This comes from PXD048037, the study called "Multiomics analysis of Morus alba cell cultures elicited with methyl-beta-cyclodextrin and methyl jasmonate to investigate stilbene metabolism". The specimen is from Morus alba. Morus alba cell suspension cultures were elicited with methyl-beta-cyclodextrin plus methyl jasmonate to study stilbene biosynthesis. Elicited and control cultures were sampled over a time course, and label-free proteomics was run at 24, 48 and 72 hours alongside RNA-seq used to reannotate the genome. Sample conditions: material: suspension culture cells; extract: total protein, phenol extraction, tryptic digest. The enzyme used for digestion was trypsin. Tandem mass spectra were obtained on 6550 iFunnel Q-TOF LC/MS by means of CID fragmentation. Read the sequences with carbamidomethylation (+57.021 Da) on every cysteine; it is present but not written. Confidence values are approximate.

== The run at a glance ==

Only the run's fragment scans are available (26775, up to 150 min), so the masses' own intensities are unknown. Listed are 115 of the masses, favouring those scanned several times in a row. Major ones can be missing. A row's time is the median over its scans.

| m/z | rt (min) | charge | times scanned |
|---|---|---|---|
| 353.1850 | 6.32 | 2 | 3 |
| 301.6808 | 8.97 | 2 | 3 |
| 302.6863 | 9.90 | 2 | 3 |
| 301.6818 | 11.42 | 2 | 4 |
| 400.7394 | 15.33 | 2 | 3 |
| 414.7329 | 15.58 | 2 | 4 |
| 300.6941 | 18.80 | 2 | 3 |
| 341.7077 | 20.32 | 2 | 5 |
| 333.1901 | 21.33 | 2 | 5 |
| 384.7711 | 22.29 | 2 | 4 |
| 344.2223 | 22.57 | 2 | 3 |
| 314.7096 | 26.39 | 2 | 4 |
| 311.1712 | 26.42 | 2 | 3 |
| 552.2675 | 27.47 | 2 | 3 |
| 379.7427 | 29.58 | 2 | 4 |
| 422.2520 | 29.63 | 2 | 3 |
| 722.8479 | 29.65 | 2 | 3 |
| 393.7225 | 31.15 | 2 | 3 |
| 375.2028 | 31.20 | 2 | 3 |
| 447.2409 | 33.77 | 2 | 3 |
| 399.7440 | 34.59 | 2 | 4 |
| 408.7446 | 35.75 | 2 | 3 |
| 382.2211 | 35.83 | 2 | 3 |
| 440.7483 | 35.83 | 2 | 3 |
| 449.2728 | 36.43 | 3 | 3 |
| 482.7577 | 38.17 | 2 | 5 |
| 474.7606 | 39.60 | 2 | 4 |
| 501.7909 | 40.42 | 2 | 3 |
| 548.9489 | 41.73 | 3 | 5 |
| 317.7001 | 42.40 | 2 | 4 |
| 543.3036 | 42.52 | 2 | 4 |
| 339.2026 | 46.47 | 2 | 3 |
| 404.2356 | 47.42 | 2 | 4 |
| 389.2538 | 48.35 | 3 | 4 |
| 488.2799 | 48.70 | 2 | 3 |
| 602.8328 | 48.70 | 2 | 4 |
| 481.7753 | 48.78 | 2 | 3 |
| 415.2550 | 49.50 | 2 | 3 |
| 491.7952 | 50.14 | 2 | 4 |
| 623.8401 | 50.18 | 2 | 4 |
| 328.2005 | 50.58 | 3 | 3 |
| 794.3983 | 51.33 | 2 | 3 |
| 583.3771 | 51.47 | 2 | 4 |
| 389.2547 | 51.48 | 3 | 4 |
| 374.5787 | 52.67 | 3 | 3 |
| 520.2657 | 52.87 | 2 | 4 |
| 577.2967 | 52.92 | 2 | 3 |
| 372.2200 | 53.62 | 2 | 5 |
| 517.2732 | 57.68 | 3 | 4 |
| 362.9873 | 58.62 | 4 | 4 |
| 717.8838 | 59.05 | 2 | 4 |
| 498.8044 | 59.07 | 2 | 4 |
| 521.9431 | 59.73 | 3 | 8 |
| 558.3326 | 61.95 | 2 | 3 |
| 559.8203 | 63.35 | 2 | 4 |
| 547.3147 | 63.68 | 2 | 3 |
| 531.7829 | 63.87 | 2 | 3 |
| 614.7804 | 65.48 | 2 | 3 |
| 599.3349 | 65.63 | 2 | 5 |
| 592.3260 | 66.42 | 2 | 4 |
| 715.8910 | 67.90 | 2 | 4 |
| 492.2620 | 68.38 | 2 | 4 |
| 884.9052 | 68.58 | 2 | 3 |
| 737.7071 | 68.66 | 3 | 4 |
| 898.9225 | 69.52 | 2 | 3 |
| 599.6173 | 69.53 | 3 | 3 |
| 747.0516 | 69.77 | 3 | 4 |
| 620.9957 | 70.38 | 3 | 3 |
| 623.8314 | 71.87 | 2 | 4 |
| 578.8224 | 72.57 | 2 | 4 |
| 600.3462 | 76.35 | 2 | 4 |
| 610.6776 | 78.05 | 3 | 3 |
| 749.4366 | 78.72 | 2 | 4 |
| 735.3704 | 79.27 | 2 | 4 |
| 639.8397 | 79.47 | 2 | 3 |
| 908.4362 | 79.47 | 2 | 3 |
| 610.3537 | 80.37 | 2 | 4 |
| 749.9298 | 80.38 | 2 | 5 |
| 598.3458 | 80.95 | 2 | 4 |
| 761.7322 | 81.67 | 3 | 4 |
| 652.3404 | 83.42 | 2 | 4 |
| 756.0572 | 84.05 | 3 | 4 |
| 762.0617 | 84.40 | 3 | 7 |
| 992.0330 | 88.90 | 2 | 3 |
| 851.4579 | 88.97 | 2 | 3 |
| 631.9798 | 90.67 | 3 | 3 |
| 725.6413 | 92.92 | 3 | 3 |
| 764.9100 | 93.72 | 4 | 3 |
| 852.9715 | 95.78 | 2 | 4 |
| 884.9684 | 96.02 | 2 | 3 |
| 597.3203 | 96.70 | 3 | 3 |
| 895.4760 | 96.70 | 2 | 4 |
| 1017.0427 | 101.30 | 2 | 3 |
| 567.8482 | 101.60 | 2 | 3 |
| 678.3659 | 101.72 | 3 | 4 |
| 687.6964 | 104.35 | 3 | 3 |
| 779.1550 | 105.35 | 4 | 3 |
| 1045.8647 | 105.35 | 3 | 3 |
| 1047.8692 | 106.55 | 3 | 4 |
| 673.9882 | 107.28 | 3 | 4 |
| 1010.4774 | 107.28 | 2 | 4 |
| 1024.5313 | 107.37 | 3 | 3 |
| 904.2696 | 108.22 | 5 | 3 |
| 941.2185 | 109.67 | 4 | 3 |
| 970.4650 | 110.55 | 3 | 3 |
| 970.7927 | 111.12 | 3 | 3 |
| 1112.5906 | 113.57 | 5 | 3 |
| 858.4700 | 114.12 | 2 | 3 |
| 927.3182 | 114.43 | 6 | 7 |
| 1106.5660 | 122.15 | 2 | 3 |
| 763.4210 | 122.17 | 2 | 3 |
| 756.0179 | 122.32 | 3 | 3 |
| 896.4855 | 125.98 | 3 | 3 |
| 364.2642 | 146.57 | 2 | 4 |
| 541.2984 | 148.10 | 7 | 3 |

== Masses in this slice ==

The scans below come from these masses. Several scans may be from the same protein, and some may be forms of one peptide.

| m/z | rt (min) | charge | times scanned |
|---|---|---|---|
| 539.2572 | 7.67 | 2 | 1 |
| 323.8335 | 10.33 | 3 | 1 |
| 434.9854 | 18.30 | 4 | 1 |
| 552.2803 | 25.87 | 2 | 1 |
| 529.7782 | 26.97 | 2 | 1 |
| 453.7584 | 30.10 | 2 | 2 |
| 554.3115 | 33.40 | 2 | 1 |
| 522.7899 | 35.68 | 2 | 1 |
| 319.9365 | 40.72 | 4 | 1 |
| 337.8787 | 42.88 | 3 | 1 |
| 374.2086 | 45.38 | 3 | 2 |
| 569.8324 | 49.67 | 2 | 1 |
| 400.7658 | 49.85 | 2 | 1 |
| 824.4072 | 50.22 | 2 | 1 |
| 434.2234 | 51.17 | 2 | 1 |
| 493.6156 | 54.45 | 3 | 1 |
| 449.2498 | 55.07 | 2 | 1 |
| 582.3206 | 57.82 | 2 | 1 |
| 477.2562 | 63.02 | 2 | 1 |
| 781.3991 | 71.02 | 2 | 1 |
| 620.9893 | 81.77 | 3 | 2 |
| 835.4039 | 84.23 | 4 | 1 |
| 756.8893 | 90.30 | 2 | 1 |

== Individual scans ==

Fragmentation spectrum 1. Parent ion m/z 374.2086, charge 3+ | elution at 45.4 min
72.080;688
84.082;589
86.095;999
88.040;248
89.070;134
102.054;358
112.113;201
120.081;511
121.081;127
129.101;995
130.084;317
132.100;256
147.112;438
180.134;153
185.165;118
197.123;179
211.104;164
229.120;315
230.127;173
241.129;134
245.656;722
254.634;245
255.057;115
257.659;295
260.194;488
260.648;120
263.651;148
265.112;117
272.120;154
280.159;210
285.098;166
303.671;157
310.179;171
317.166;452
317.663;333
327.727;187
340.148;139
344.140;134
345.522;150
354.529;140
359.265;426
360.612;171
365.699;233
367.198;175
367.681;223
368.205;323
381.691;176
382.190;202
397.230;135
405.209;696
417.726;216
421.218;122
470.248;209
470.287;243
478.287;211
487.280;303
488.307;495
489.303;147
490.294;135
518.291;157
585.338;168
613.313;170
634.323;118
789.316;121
Matched peaks: 147.112 (y1 +K); 260.194 (y2 +I); 359.265 (y3 +V); 180.134 (y3(2+)); 488.307 (y4 +E); 487.280 (y8(2+)); 405.209 (b3 +FKE); 518.291 (b4 +I); 317.166 (b5(2+) +D); 381.691 (b6(2+) +E); 129.101 (y1-H2O); 130.084 (y1-NH3); 470.287 (y4-H2O); 368.205 (p-H2O(3+)); 72.080 (Imm-V); 84.082 (Imm-K-NH3); 86.095 (Imm-L/I); 102.054 (Imm-E); 120.081 (Imm-F)
Proposed sequence: FKEIDEVIK
Confidence: 90%
From: aldehyde dehydrogenase (NAD(+)) (L484_014994, W9RMT5, Morus notabilis)

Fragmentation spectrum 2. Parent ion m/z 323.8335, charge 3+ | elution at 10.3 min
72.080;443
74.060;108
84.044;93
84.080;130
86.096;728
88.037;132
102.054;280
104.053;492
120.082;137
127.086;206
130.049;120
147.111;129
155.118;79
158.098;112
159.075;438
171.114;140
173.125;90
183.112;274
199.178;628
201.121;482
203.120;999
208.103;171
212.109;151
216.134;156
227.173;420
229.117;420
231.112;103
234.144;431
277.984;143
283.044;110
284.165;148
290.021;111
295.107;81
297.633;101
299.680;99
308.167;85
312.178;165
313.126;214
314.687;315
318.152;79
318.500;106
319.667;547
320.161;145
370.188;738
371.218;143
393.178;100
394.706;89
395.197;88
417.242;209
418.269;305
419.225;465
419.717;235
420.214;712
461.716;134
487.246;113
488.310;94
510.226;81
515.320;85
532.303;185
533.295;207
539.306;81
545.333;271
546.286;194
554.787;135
Matched peaks: 147.111 (y1 +K); 74.060 (y1(2+)); 284.165 (y2 +H); 319.667 (y6(2+)); 370.188 (y7(2+) +T); 419.717 (y8(2+) +V); 231.112 (b2 +MV); 395.197 (y3-H2O); 203.120 (a2); 318.152 (p-NH3(3+)); 72.080 (Imm-V); 84.044 (Imm-E-H2O); 84.080 (Imm-K-NH3); 102.054 (Imm-E); 104.053 (Imm-M)
Proposed sequence: MVTPGAEHK
Confidence: 80%
From: Fructose-bisphosphate aldolase (L484_025843, W9R2N5, Morus notabilis), if the peptide is right

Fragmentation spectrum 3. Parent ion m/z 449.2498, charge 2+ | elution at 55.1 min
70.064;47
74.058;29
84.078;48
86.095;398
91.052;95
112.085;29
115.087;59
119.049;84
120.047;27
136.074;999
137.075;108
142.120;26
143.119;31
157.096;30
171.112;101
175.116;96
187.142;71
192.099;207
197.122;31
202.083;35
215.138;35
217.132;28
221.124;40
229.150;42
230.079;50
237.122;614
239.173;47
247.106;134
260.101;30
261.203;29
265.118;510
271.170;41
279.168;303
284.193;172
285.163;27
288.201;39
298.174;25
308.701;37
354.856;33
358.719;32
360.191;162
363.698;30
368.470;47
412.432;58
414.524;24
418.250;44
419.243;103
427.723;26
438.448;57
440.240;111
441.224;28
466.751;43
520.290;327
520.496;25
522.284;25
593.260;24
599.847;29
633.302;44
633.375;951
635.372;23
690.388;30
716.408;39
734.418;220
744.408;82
Matched peaks: 175.116 (y1 +R); 288.201 (y2 +L); 419.243 (y3 +M); 520.290 (y4 +T); 633.375 (y5 +L); 734.418 (y6 +T); 265.118 (b2 +YT); 716.408 (y6-H2O); 247.106 (b2-H2O); 360.191 (b3-H2O); 237.122 (a2); 440.240 (p-H2O(2+)); 187.142 (int(TL-CO)); 215.138 (int(TL)); 86.095 (Imm-L/I); 112.085 (Imm-R-NH3); 136.074 (Imm-Y)
Proposed sequence: YTLTMLR
Confidence: 99%
From: Fructose-bisphosphate aldolase (L484_025843, W9R2N5, Morus notabilis)

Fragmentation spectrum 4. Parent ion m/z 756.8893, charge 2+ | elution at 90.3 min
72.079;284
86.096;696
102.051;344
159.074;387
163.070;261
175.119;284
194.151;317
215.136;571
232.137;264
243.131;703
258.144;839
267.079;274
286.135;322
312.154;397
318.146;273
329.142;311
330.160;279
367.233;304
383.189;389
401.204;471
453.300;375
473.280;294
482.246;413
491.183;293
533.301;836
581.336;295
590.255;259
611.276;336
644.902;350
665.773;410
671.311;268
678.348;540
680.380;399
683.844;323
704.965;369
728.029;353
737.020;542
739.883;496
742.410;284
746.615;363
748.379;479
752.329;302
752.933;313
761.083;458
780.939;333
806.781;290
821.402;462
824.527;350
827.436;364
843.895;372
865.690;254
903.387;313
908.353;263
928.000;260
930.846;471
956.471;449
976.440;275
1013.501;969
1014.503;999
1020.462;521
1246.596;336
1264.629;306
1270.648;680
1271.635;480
Matched peaks: 175.119 (y1 +R); 232.137 (y2 +G); 533.301 (y5 +STI); 680.380 (y6 +F); 827.436 (y7 +F); 956.471 (y8 +E); 1013.501 (y9 +G); 1270.648 (y12 +SAV); 243.131 (b2 +IE); 330.160 (b3 +S); 401.204 (b4 +A); 312.154 (b3-H2O); 383.189 (b4-H2O); 215.136 (a2); 748.379 (p-NH3(2+)); 258.144 (int(SAV)); 72.079 (Imm-V); 86.096 (Imm-L/I); 1014.503 (y9 isotope)
Proposed sequence: IESAVGEFFSTIGR
Confidence: 99%
From: Uncharacterized protein (L484_015202, W9SDN8, Morus notabilis)

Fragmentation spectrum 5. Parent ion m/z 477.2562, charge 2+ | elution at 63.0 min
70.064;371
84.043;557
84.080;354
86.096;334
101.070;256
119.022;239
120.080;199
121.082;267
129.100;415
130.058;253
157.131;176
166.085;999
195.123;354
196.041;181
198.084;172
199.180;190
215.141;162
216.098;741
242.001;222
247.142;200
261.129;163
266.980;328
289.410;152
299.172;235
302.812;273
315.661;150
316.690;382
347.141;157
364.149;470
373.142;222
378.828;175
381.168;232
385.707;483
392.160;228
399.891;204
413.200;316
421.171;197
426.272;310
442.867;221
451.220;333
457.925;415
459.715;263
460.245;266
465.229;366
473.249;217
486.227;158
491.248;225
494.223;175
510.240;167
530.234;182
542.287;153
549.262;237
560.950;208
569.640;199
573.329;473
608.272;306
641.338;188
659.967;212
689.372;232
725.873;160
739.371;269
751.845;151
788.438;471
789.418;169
Matched peaks: 166.085 (y1 +F); 641.338 (y5); 426.272 (b4); 573.329 (b5 +F); 788.438 (b7 +SQ); 364.149 (y3-NH3); 510.240 (y4-H2O); 385.707 (b7-H2O(2+)); 70.064 (Imm-P); 84.043 (Imm-Q-NH3); 84.080 (Imm-K-NH3); 86.096 (Imm-L/I); 101.070 (Imm-Q); 120.080 (Imm-F)
Proposed sequence: KSPLFSQF
Confidence: 85%
From: ATP synthase subunit O (L484_012522, W9QMG5, Morus notabilis)

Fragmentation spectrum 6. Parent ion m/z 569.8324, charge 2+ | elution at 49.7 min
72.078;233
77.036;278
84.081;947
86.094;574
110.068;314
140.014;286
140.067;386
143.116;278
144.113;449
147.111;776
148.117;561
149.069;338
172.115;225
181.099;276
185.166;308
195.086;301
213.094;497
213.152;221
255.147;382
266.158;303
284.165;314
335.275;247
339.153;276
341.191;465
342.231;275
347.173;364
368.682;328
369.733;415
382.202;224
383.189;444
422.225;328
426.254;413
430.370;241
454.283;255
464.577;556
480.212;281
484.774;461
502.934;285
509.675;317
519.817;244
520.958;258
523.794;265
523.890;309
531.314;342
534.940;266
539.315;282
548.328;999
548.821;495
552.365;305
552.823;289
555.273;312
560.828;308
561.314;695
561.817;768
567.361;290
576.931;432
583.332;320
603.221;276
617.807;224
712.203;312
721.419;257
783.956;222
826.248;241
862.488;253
Matched peaks: 147.111 (y1 +K); 284.165 (y2 +H); 341.191 (y3 +G); 454.283 (y4 +L); 567.361 (y5 +I); 369.733 (y6(2+) +K[+43.0058]); 484.774 (y8(2+) +TE); 266.158 (y2-H2O); 721.419 (y6-NH3); 383.189 (b4-H2O); 555.273 (b5-NH3); 143.116 (a2); 560.828 (p-H2O(2+)); 561.314 (p-NH3(2+)); 84.081 (Imm-K-NH3); 86.094 (Imm-L/I); 110.068 (Imm-H); 561.817 (p-NH3(2+) isotope)
Proposed sequence: GLTEK[+43.0058]ILGHK
Confidence: 90%
From: Dehydrin ERD10 (L484_011671, W9RF95, Morus notabilis)

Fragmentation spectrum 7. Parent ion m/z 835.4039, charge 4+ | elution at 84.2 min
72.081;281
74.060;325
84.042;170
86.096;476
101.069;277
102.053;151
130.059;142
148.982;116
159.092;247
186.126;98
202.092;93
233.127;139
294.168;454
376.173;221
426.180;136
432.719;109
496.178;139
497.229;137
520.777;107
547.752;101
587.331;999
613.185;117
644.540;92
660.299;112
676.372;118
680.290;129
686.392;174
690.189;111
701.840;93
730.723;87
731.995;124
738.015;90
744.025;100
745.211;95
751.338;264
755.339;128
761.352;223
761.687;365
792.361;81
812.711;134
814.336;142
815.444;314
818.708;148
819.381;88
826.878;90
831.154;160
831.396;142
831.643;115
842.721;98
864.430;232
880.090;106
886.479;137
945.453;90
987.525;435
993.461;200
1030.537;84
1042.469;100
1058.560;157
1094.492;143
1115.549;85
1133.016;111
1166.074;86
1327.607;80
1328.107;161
Matched peaks: 587.331 (y5); 294.168 (y5(2+)); 686.392 (y6 +V); 815.444 (y7 +E); 701.840 (y13(2+)); 496.178 (b4); 680.290 (b6 +IA); 751.338 (b7 +A); 376.173 (b7(2+)); 864.430 (b8 +L); 432.719 (b8(2+)); 993.461 (b9 +E); 497.229 (b9(2+)); 1094.492 (b10 +T); 547.752 (b10(2+)); 731.995 (b19(3+)); 1133.016 (b20(2+) +A); 831.154 (p-NH3(4+)); 660.299 (int(PYEQAA)); 72.081 (Imm-V); 74.060 (Imm-T); 86.096 (Imm-L/I); 101.069 (Imm-Q); 102.053 (Imm-E); 159.092 (Imm-W)
Proposed sequence: HNDEIAALETWN[-17.0265]NGKPYEQAATSEVPMLAR
Confidence: 15%
Lower-ranked matches: HNDEIAALETWNN[-17.0265]GKPYEQAATSEVPMLAR 15%; HNDEIAALETWNNGKPYEQ[-17.0265]AATSEVPMLAR 5%
From: aldehyde dehydrogenase (NAD(+)) (L484_014994, W9RMT5, Morus notabilis), if the peptide is right

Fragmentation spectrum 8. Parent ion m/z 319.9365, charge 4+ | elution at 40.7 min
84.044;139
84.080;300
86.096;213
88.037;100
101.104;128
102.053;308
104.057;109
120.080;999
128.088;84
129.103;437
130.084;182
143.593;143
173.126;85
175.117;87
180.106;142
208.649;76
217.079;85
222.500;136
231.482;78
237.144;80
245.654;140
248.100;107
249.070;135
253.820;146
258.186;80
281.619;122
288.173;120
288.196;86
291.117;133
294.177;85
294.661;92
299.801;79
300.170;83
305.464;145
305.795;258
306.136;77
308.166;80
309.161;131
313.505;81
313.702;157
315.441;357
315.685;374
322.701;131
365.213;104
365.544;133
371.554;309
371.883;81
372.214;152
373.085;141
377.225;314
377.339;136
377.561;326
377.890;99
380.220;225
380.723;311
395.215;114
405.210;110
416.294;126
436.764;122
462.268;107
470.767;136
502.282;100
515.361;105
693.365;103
Matched peaks: 175.117 (y1 +R); 416.294 (y3 +IK); 208.649 (y3(2+)); 515.361 (y4 +V); 258.186 (y4(2+)); 322.701 (y5(2+) +E); 380.220 (y6(2+) +D); 253.820 (y6(3+)); 436.764 (y7(2+) +I); 377.225 (y9(3+) +KE); 405.210 (b3 +FKE); 313.702 (y5-H2O(2+)); 308.166 (b5-H2O(2+)); 315.685 (p-NH3(4+)); 84.044 (Imm-E-H2O); 84.080 (Imm-K-NH3); 86.096 (Imm-L/I); 102.053 (Imm-E); 120.080 (Imm-F); 377.561 (y9(3+) isotope)
Proposed sequence: FKEIDEVIKR
Confidence: 99%
From: aldehyde dehydrogenase (NAD(+)) (L484_014994, W9RMT5, Morus notabilis)

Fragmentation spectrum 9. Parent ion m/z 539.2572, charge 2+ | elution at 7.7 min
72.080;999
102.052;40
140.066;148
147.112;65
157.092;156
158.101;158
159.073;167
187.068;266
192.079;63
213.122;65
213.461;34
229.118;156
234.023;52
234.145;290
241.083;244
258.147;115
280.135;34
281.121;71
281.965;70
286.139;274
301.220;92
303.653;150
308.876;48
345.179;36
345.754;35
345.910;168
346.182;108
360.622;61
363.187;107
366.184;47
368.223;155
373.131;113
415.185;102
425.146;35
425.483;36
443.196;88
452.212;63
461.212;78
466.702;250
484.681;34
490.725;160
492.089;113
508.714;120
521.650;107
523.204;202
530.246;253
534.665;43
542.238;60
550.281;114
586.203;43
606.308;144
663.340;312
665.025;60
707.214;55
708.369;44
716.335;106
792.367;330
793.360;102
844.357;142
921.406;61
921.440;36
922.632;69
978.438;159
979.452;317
Matched peaks: 147.112 (y1 +K); 234.145 (y2 +S); 363.187 (y3 +E); 606.308 (y6 +GSV); 303.653 (y6(2+)); 663.340 (y7 +G); 792.367 (y8 +E); 921.406 (y9 +E); 461.212 (y9(2+)); 978.438 (y10 +G); 286.139 (b3 +VGE); 415.185 (b4 +E); 844.357 (b9); 345.179 (y3-H2O); 452.212 (y9-H2O(2+)); 258.147 (a3); 530.246 (p-H2O(2+)); 229.118 (int(VE)); 72.080 (Imm-V)
Proposed sequence: VGEEGGSVESK
Confidence: 99%
From: Dehydrin ERD10 (L484_011671, W9RF95, Morus notabilis)

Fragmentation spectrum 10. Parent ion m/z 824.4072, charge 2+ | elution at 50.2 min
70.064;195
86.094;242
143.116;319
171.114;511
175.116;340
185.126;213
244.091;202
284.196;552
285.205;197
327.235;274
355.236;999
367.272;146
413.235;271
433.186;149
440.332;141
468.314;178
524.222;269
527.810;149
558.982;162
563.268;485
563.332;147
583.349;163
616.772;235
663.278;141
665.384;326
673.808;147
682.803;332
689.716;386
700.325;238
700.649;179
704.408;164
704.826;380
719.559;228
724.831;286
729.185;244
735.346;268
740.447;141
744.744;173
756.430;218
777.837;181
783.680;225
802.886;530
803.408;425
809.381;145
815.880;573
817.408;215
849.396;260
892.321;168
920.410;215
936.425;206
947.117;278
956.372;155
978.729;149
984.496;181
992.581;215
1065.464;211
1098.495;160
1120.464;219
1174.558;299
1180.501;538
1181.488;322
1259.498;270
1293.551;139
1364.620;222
Matched peaks: 175.116 (y1 +R); 563.268 (y4 +CGK[+43.0058]); 735.346 (y6 +AT); 849.396 (y7 +N); 936.425 (y8 +S); 1065.464 (y9 +E); 1180.501 (y10 +D); 1364.620 (y12 +AI); 682.803 (y12(2+)); 171.114 (b2 +GI); 284.196 (b3 +L); 355.236 (b4 +A); 468.314 (b5 +I); 583.349 (b6 +D); 984.496 (b10); 673.808 (y12-H2O(2+)); 143.116 (a2); 327.235 (a4); 815.880 (p-NH3(2+)); 413.235 (int(LAID)); 86.094 (Imm-L/I)
Proposed sequence: GILAIDESNATCGK[+43.0058]R
Confidence: 90%
From: Fructose-bisphosphate aldolase (L484_025843, W9R2N5, Morus notabilis)

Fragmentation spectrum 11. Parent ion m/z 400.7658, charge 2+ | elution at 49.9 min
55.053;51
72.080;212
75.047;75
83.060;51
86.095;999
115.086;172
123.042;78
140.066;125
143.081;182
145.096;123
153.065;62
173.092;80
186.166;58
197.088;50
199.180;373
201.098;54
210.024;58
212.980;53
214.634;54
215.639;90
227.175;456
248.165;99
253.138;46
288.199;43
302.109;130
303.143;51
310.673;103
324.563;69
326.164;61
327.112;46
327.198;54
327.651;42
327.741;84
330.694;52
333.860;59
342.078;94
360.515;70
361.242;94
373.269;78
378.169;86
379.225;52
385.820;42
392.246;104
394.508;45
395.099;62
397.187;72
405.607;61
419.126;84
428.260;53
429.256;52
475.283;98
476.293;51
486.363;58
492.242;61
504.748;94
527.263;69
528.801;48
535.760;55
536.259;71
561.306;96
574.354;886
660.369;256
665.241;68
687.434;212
Matched peaks: 475.283 (y4); 574.354 (y5 +V); 687.434 (y6 +L); 227.175 (b2 +IL); 199.180 (a2); 392.246 (p-NH3(2+)); 72.080 (Imm-V); 86.095 (Imm-L/I)
Proposed sequence: ILVEKAK
Confidence: 25%
Lower-ranked matches: LLVNLTK 15%; LLVNITK 15%
From: Putative methionine--tRNA ligase (L484_011249, W9RLU8, Morus notabilis), if the peptide is right

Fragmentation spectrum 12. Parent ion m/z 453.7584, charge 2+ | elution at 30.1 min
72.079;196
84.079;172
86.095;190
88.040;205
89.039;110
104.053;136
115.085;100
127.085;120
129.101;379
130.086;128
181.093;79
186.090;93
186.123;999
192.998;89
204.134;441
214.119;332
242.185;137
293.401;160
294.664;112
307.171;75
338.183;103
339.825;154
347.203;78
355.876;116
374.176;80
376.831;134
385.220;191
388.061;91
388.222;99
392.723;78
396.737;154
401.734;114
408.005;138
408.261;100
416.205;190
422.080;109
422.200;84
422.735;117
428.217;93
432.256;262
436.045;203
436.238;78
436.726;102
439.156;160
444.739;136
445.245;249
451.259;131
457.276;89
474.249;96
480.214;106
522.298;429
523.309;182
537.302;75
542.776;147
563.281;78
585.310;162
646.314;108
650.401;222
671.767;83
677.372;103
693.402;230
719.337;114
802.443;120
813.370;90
Matched peaks: 338.183 (y2 +YR); 451.259 (y3 +L); 522.298 (y4 +A); 693.402 (y5 +K[+43.0058]); 347.203 (y5(2+)); 396.737 (y6(2+) +V); 214.119 (b2 +NV); 385.220 (b3 +K[+43.0058]); 388.222 (y6-NH3(2+)); 186.123 (a2); 445.245 (p-NH3(2+)); 72.079 (Imm-V); 86.095 (Imm-L/I)
Proposed sequence: NVK[+43.0058]ALYR
Confidence: 90%
From: peptidylprolyl isomerase (L484_015821, W9RDP0, Morus notabilis)

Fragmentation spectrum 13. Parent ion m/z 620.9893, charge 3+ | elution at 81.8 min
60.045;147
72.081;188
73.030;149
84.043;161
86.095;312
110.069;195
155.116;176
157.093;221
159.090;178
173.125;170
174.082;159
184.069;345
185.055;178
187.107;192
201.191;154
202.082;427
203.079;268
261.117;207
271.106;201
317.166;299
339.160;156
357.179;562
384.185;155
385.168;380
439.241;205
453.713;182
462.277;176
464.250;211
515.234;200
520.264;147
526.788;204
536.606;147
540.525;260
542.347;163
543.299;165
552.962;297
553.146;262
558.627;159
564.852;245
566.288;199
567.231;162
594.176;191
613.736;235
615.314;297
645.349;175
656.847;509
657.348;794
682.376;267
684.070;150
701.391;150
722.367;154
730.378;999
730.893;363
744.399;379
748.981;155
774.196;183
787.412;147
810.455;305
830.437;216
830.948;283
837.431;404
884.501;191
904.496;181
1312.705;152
Matched peaks: 682.376 (y6); 810.455 (y7 +Q); 462.277 (y8(2+) +L); 526.788 (y9(2+) +E); 1312.705 (y11 +PY); 656.847 (y11(2+)); 730.378 (y12(2+) +F); 830.437 (y14(2+) +SL); 202.082 (b2 +SN); 184.069 (b2-H2O); 185.055 (b2-NH3); 271.106 (b3-H2O); 384.185 (b4-H2O); 385.168 (b4-NH3); 60.045 (a1); 261.117 (a3); 615.314 (p-NH3(3+)); 357.179 (int(QEV)); 72.081 (Imm-V); 84.043 (Imm-E-H2O); 86.095 (Imm-L/I); 110.069 (Imm-H); 657.348 (y11(2+) isotope)
Proposed sequence: SNSLFPYELQEVVHAK
Confidence: 90%
From: Cysteine proteinase inhibitor (L484_024003, W9RNY7, Morus notabilis)

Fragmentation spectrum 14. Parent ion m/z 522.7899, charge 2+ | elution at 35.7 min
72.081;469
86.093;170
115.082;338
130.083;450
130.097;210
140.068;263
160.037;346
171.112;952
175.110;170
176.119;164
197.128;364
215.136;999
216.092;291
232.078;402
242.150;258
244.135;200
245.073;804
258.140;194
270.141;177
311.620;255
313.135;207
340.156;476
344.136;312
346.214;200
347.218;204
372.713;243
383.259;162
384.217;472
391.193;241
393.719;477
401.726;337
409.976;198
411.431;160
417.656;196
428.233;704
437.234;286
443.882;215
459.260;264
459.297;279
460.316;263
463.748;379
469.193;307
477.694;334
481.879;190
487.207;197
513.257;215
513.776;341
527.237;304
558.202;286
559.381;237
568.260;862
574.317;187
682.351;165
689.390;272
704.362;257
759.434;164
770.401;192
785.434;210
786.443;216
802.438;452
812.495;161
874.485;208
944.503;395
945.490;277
Matched peaks: 346.214 (y2 +K[+43.0058]R); 459.297 (y3 +I); 802.438 (y6 +DEV); 401.726 (y6(2+)); 487.207 (b4); 340.156 (b3-H2O); 469.193 (b4-H2O); 568.260 (b5-H2O); 215.136 (a2); 513.776 (p-H2O(2+)); 72.081 (Imm-V)
Proposed sequence: EIDEVIK[+43.0058]R
Confidence: 90%
From: aldehyde dehydrogenase (NAD(+)) (L484_014994, W9RMT5, Morus notabilis)

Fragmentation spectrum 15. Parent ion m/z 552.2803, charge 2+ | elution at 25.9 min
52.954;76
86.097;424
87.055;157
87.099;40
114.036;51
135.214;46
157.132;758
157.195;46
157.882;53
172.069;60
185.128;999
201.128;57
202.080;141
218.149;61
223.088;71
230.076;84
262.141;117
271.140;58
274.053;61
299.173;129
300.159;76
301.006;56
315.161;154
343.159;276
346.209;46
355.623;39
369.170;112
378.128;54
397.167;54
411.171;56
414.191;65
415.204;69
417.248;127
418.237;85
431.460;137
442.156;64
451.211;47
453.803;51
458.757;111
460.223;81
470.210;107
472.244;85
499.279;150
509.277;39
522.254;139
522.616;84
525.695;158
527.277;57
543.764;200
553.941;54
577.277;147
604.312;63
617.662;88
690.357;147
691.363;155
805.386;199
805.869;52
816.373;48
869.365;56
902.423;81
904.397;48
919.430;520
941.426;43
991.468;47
Matched peaks: 218.149 (y2 +AK); 346.209 (y3 +Q); 417.248 (y4 +A); 577.277 (y5 +C); 690.357 (y6 +I); 805.386 (y7 +D); 919.430 (y8 +N); 460.223 (y8(2+)); 185.128 (b2 +AI); 299.173 (b3 +N); 414.191 (b4 +D); 527.277 (b5 +I); 451.211 (y8-H2O(2+)); 397.167 (b4-NH3); 509.277 (b5-H2O); 869.365 (b8-NH3); 157.132 (a2); 543.764 (p-NH3(2+)); 202.080 (int(ND-CO)); 230.076 (int(ND)); 271.140 (int(AQA)); 343.159 (int(IND)); 86.097 (Imm-L/I); 87.055 (Imm-N); 87.099 (Imm-L/I isotope)
Proposed sequence: AINDICAQAK
Confidence: 99%
From: ATP synthase subunit O (L484_012522, W9QMG5, Morus notabilis)

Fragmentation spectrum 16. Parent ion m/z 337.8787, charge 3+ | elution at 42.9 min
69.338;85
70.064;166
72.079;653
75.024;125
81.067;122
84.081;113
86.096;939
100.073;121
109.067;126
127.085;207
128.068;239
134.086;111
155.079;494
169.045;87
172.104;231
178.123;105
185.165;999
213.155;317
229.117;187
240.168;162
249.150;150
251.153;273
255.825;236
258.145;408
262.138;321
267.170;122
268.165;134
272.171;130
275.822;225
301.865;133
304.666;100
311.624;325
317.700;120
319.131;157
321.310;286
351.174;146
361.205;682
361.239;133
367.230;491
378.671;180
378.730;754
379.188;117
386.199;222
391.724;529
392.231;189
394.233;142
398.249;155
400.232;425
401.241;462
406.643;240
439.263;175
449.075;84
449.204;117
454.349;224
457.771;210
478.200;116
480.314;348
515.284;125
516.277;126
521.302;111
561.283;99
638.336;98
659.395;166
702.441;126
Matched peaks: 262.138 (y2 +DK); 361.205 (y3 +V); 400.232 (y7(2+)); 213.155 (b2 +IV); 367.230 (b4 +PG); 480.314 (b5 +I); 258.145 (y4-NH3(2+)); 391.724 (y7-NH3(2+)); 317.700 (b6-NH3(2+)); 185.165 (a2); 127.085 (int(PG-CO)); 155.079 (int(PG)); 268.165 (int(PGI)); 386.199 (int(K[+43.0058]VD)); 439.263 (int(PGIK[+43.0058])); 70.064 (Imm-P); 72.079 (Imm-V); 84.081 (Imm-K-NH3); 86.096 (Imm-L/I)
Proposed sequence: IVPGIK[+43.0058]VDK
Confidence: 65%
Lower-ranked matches: IVPGIKVDK[+43.0058] 20%
From: Fructose-bisphosphate aldolase (L484_025843, W9R2N5, Morus notabilis)

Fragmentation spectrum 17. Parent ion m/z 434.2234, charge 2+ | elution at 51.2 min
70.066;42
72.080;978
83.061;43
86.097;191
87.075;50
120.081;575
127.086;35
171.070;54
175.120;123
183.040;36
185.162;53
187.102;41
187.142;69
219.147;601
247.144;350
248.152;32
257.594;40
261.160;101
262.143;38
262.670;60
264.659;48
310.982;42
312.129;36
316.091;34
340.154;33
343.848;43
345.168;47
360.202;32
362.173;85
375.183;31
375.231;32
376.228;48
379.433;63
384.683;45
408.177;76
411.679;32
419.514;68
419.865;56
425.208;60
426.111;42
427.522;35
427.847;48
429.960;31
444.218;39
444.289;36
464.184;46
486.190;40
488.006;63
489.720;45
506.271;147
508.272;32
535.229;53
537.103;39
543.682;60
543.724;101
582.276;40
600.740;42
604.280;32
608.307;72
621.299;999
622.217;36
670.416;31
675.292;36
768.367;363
Matched peaks: 175.120 (y1 +R); 375.231 (y3 +SI); 506.271 (y4 +M); 621.299 (y5 +D); 768.367 (y6 +F); 384.683 (y6(2+)); 247.144 (b2 +VF); 362.173 (b3 +D); 604.280 (y5-NH3); 219.147 (a2); 425.208 (p-H2O(2+)); 72.080 (Imm-V); 86.097 (Imm-L/I); 120.081 (Imm-F)
Proposed sequence: VFDMSIR
Confidence: 95%
From: ATP synthase subunit O (L484_012522, W9QMG5, Morus notabilis)

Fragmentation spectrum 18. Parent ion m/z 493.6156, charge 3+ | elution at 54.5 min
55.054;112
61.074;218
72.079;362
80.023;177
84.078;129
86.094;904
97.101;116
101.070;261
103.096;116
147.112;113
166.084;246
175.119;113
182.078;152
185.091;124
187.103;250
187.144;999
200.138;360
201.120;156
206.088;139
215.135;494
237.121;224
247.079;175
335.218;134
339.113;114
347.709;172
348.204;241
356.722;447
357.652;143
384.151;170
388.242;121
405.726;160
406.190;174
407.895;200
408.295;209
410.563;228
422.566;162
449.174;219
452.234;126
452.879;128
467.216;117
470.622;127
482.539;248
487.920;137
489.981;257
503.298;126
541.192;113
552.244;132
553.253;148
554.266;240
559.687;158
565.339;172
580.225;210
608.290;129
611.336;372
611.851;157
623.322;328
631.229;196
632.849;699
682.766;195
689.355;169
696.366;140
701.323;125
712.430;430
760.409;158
Matched peaks: none
Proposed sequence: none found

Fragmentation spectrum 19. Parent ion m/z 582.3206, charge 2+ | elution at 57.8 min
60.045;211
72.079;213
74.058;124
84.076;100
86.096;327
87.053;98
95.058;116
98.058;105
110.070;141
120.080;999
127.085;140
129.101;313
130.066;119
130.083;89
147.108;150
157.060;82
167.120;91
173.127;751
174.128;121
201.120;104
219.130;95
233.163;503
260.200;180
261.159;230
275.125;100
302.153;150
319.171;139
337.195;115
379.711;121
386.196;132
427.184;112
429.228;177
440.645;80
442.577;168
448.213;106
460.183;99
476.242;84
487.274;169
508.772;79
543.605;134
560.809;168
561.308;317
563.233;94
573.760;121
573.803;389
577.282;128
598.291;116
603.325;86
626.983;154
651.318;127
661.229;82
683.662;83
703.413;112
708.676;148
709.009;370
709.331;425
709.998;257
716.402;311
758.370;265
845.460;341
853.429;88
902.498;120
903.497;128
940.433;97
Matched peaks: 260.200 (y2 +IK); 603.325 (y5 +DEV); 716.402 (y6 +I); 845.460 (y7 +E); 508.772 (y8(2+) +K[+43.0058]); 319.171 (b2 +FK[+43.0058]); 448.213 (b3 +E); 561.308 (b4 +I); 129.101 (y1-H2O); 302.153 (b2-NH3); 573.803 (p-NH3(2+)); 72.079 (Imm-V); 86.096 (Imm-L/I); 120.080 (Imm-F)
Proposed sequence: FK[+43.0058]EIDEVIK
Confidence: 70%
Lower-ranked matches: [+43.0058]-FKEIDEVIK 5%
From: aldehyde dehydrogenase (NAD(+)) (L484_014994, W9RMT5, Morus notabilis), if the peptide is right

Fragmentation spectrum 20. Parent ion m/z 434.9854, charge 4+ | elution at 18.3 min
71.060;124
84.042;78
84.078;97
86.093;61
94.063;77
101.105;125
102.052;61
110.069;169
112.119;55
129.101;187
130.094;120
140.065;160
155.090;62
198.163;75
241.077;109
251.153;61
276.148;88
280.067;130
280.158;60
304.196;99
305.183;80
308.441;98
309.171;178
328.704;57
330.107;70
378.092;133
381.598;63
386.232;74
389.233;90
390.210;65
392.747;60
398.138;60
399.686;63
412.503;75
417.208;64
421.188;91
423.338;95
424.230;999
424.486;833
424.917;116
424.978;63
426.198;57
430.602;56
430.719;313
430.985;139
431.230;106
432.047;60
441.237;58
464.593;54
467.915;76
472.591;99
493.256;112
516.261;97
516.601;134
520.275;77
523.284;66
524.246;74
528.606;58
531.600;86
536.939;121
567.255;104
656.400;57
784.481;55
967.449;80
Matched peaks: none
Proposed sequence: no peptide assigned

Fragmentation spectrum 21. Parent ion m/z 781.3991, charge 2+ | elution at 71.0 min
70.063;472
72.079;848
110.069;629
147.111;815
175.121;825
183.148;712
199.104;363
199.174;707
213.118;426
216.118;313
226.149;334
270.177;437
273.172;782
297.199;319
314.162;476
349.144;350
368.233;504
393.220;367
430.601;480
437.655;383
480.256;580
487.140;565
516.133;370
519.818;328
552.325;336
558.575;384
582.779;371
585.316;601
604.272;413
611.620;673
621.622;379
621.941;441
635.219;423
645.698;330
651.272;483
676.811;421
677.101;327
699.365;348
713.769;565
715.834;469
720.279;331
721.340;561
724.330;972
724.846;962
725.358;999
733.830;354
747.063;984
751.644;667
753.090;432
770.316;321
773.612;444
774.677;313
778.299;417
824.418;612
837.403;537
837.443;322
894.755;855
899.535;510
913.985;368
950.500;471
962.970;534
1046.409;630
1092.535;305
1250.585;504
Matched peaks: 175.121 (y1 +R); 393.220 (y3 +AF); 480.256 (y4 +S); 724.330 (y6 +ED); 837.403 (y7 +L); 950.500 (y8 +L); 1250.585 (y11 +DNA); 724.846 (y13(2+) +PT); 183.148 (a2); 70.063 (Imm-P)
Proposed sequence: LPTDNALLEDSAFR
Confidence: 99%
From: L-ascorbate peroxidase (L484_026654, W9T0Q6, Morus notabilis)

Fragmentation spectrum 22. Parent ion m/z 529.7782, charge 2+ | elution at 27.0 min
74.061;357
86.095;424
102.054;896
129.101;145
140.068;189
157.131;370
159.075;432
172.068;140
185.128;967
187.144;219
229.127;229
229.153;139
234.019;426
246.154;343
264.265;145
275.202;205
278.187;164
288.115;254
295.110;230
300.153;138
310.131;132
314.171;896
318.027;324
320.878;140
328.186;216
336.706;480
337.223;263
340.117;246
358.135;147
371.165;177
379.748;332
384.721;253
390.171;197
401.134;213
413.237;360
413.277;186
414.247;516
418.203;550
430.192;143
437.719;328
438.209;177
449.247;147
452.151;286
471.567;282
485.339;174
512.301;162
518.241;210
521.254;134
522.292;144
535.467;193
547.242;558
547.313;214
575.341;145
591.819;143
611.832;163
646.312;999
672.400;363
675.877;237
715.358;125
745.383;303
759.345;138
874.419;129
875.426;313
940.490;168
Matched peaks: 246.154 (y2 +AR); 418.203 (y4 +GD); 547.242 (y5 +E); 646.312 (y6 +V); 745.383 (y7 +V); 874.419 (y8 +E); 437.719 (y8(2+)); 185.128 (b2 +LA); 314.171 (b3 +E); 413.237 (b4 +V); 512.301 (b5 +V); 229.127 (y2-NH3); 157.131 (a2); 521.254 (p-NH3(2+)); 300.153 (int(AEV)); 328.186 (int(EVV)); 86.095 (Imm-L/I); 102.054 (Imm-E)
Proposed sequence: LAEVVEGDAR
Confidence: 99%
From: Universal stress protein A-like protein (L484_001248, W9SMU1, Morus notabilis)

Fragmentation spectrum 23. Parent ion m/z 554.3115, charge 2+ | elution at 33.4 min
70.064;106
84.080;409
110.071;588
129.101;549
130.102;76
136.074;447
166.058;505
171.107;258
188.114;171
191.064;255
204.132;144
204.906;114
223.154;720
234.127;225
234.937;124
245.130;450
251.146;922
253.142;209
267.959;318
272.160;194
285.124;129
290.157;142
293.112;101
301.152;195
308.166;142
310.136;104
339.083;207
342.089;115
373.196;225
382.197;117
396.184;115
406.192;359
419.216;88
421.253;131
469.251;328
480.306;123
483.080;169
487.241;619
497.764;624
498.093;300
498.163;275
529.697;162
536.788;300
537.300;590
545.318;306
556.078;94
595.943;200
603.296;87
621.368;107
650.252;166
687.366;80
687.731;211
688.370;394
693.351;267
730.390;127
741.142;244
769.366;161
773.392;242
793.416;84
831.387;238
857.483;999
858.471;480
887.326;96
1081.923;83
Matched peaks: 204.132 (y2 +GK); 487.241 (y5 +PAD); 687.366 (y7 +TV); 857.483 (y9 +GL); 497.764 (y10(2+) +H); 251.146 (b2 +IH); 308.166 (b3 +G); 421.253 (b4 +L); 621.368 (b6 +TV); 129.101 (y1-H2O); 301.152 (y3-H2O); 290.157 (b3-H2O); 223.154 (a2); 272.160 (int(GLT)); 70.064 (Imm-P); 84.080 (Imm-K-NH3); 110.071 (Imm-H)
Proposed sequence: IHGLTVPADGK
Confidence: 99%
From: aldehyde dehydrogenase (NAD(+)) (L484_014994, W9RMT5, Morus notabilis)

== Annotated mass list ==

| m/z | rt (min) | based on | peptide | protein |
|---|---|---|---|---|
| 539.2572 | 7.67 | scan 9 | VGEEGGSVESK | Dehydrin ERD10 (W9RF95) |
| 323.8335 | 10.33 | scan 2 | MVTPGAEHK (uncertain) | Fructose-bisphosphate aldolase (W9R2N5), if the peptide is right |
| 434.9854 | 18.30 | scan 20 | not assigned | - |
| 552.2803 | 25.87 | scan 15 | AINDICAQAK | ATP synthase subunit O (W9QMG5) |
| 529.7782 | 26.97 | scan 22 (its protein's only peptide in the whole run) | LAEVVEGDAR | Universal stress protein A-like protein (W9SMU1) (rests on one peptide) |
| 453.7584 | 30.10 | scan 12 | NVK[+43.0058]ALYR | peptidylprolyl isomerase (W9RDP0) |
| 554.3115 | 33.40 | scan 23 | IHGLTVPADGK | aldehyde dehydrogenase (NAD(+)) (W9RMT5) |
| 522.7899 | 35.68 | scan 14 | EIDEVIK[+43.0058]R | aldehyde dehydrogenase (NAD(+)) (W9RMT5) |
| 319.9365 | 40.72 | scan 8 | FKEIDEVIKR | aldehyde dehydrogenase (NAD(+)) (W9RMT5) |
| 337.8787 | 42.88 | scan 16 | IVPGIK[+43.0058]VDK (site uncertain) | Fructose-bisphosphate aldolase (W9R2N5) |
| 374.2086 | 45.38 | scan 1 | FKEIDEVIK | aldehyde dehydrogenase (NAD(+)) (W9RMT5) |
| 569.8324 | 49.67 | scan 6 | GLTEK[+43.0058]ILGHK | Dehydrin ERD10 (W9RF95) |
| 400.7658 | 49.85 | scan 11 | ILVEKAK (only a guess) | Putative methionine--tRNA ligase (W9RLU8), if the peptide is right |
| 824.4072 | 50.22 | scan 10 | GILAIDESNATCGK[+43.0058]R | Fructose-bisphosphate aldolase (W9R2N5) |
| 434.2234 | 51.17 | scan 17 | VFDMSIR | ATP synthase subunit O (W9QMG5) |
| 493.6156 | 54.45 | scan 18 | not assigned | - |
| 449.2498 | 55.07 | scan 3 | YTLTMLR | Fructose-bisphosphate aldolase (W9R2N5) |
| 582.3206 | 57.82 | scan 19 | FK[+43.0058]EIDEVIK (uncertain) | aldehyde dehydrogenase (NAD(+)) (W9RMT5), if the peptide is right |
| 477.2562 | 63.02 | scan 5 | KSPLFSQF | ATP synthase subunit O (W9QMG5) |
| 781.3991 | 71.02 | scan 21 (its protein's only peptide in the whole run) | LPTDNALLEDSAFR | L-ascorbate peroxidase (W9T0Q6) (rests on one peptide) |
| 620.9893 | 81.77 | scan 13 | SNSLFPYELQEVVHAK | Cysteine proteinase inhibitor (W9RNY7) |
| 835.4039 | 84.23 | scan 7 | HNDEIAALETWN[-17.0265]NGKPYEQAATSEVPMLAR (only a guess) | aldehyde dehydrogenase (NAD(+)) (W9RMT5), if the peptide is right |
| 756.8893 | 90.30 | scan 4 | IESAVGEFFSTIGR | Uncharacterized protein (W9SDN8) |

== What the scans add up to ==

- Scans 1, 8, 14 and 23: 4 peptides of aldehyde dehydrogenase (NAD(+)) (L484_014994, W9RMT5, Morus notabilis). These scans cover residues 184-194 and 455-464 of its 546 residues. Scans 7 and 19 may belong here too.
- Scans 3, 10 and 16: 3 peptides of Fructose-bisphosphate aldolase (L484_025843, W9R2N5, Morus notabilis). These scans cover residues 60-74, 133-141 and 281-287 of its 390 residues. Scan 2 may belong here too.
- Scans 5, 15 and 17: 3 peptides of ATP synthase subunit O (L484_012522, W9QMG5, Morus notabilis). These scans cover residues 137-144, 158-167 and 260-266 of its 285 residues.
- Scans 6 and 9: 2 peptides of Dehydrin ERD10 (L484_011671, W9RF95, Morus notabilis). These scans cover residues 14-24 and 131-140 of its 252 residues.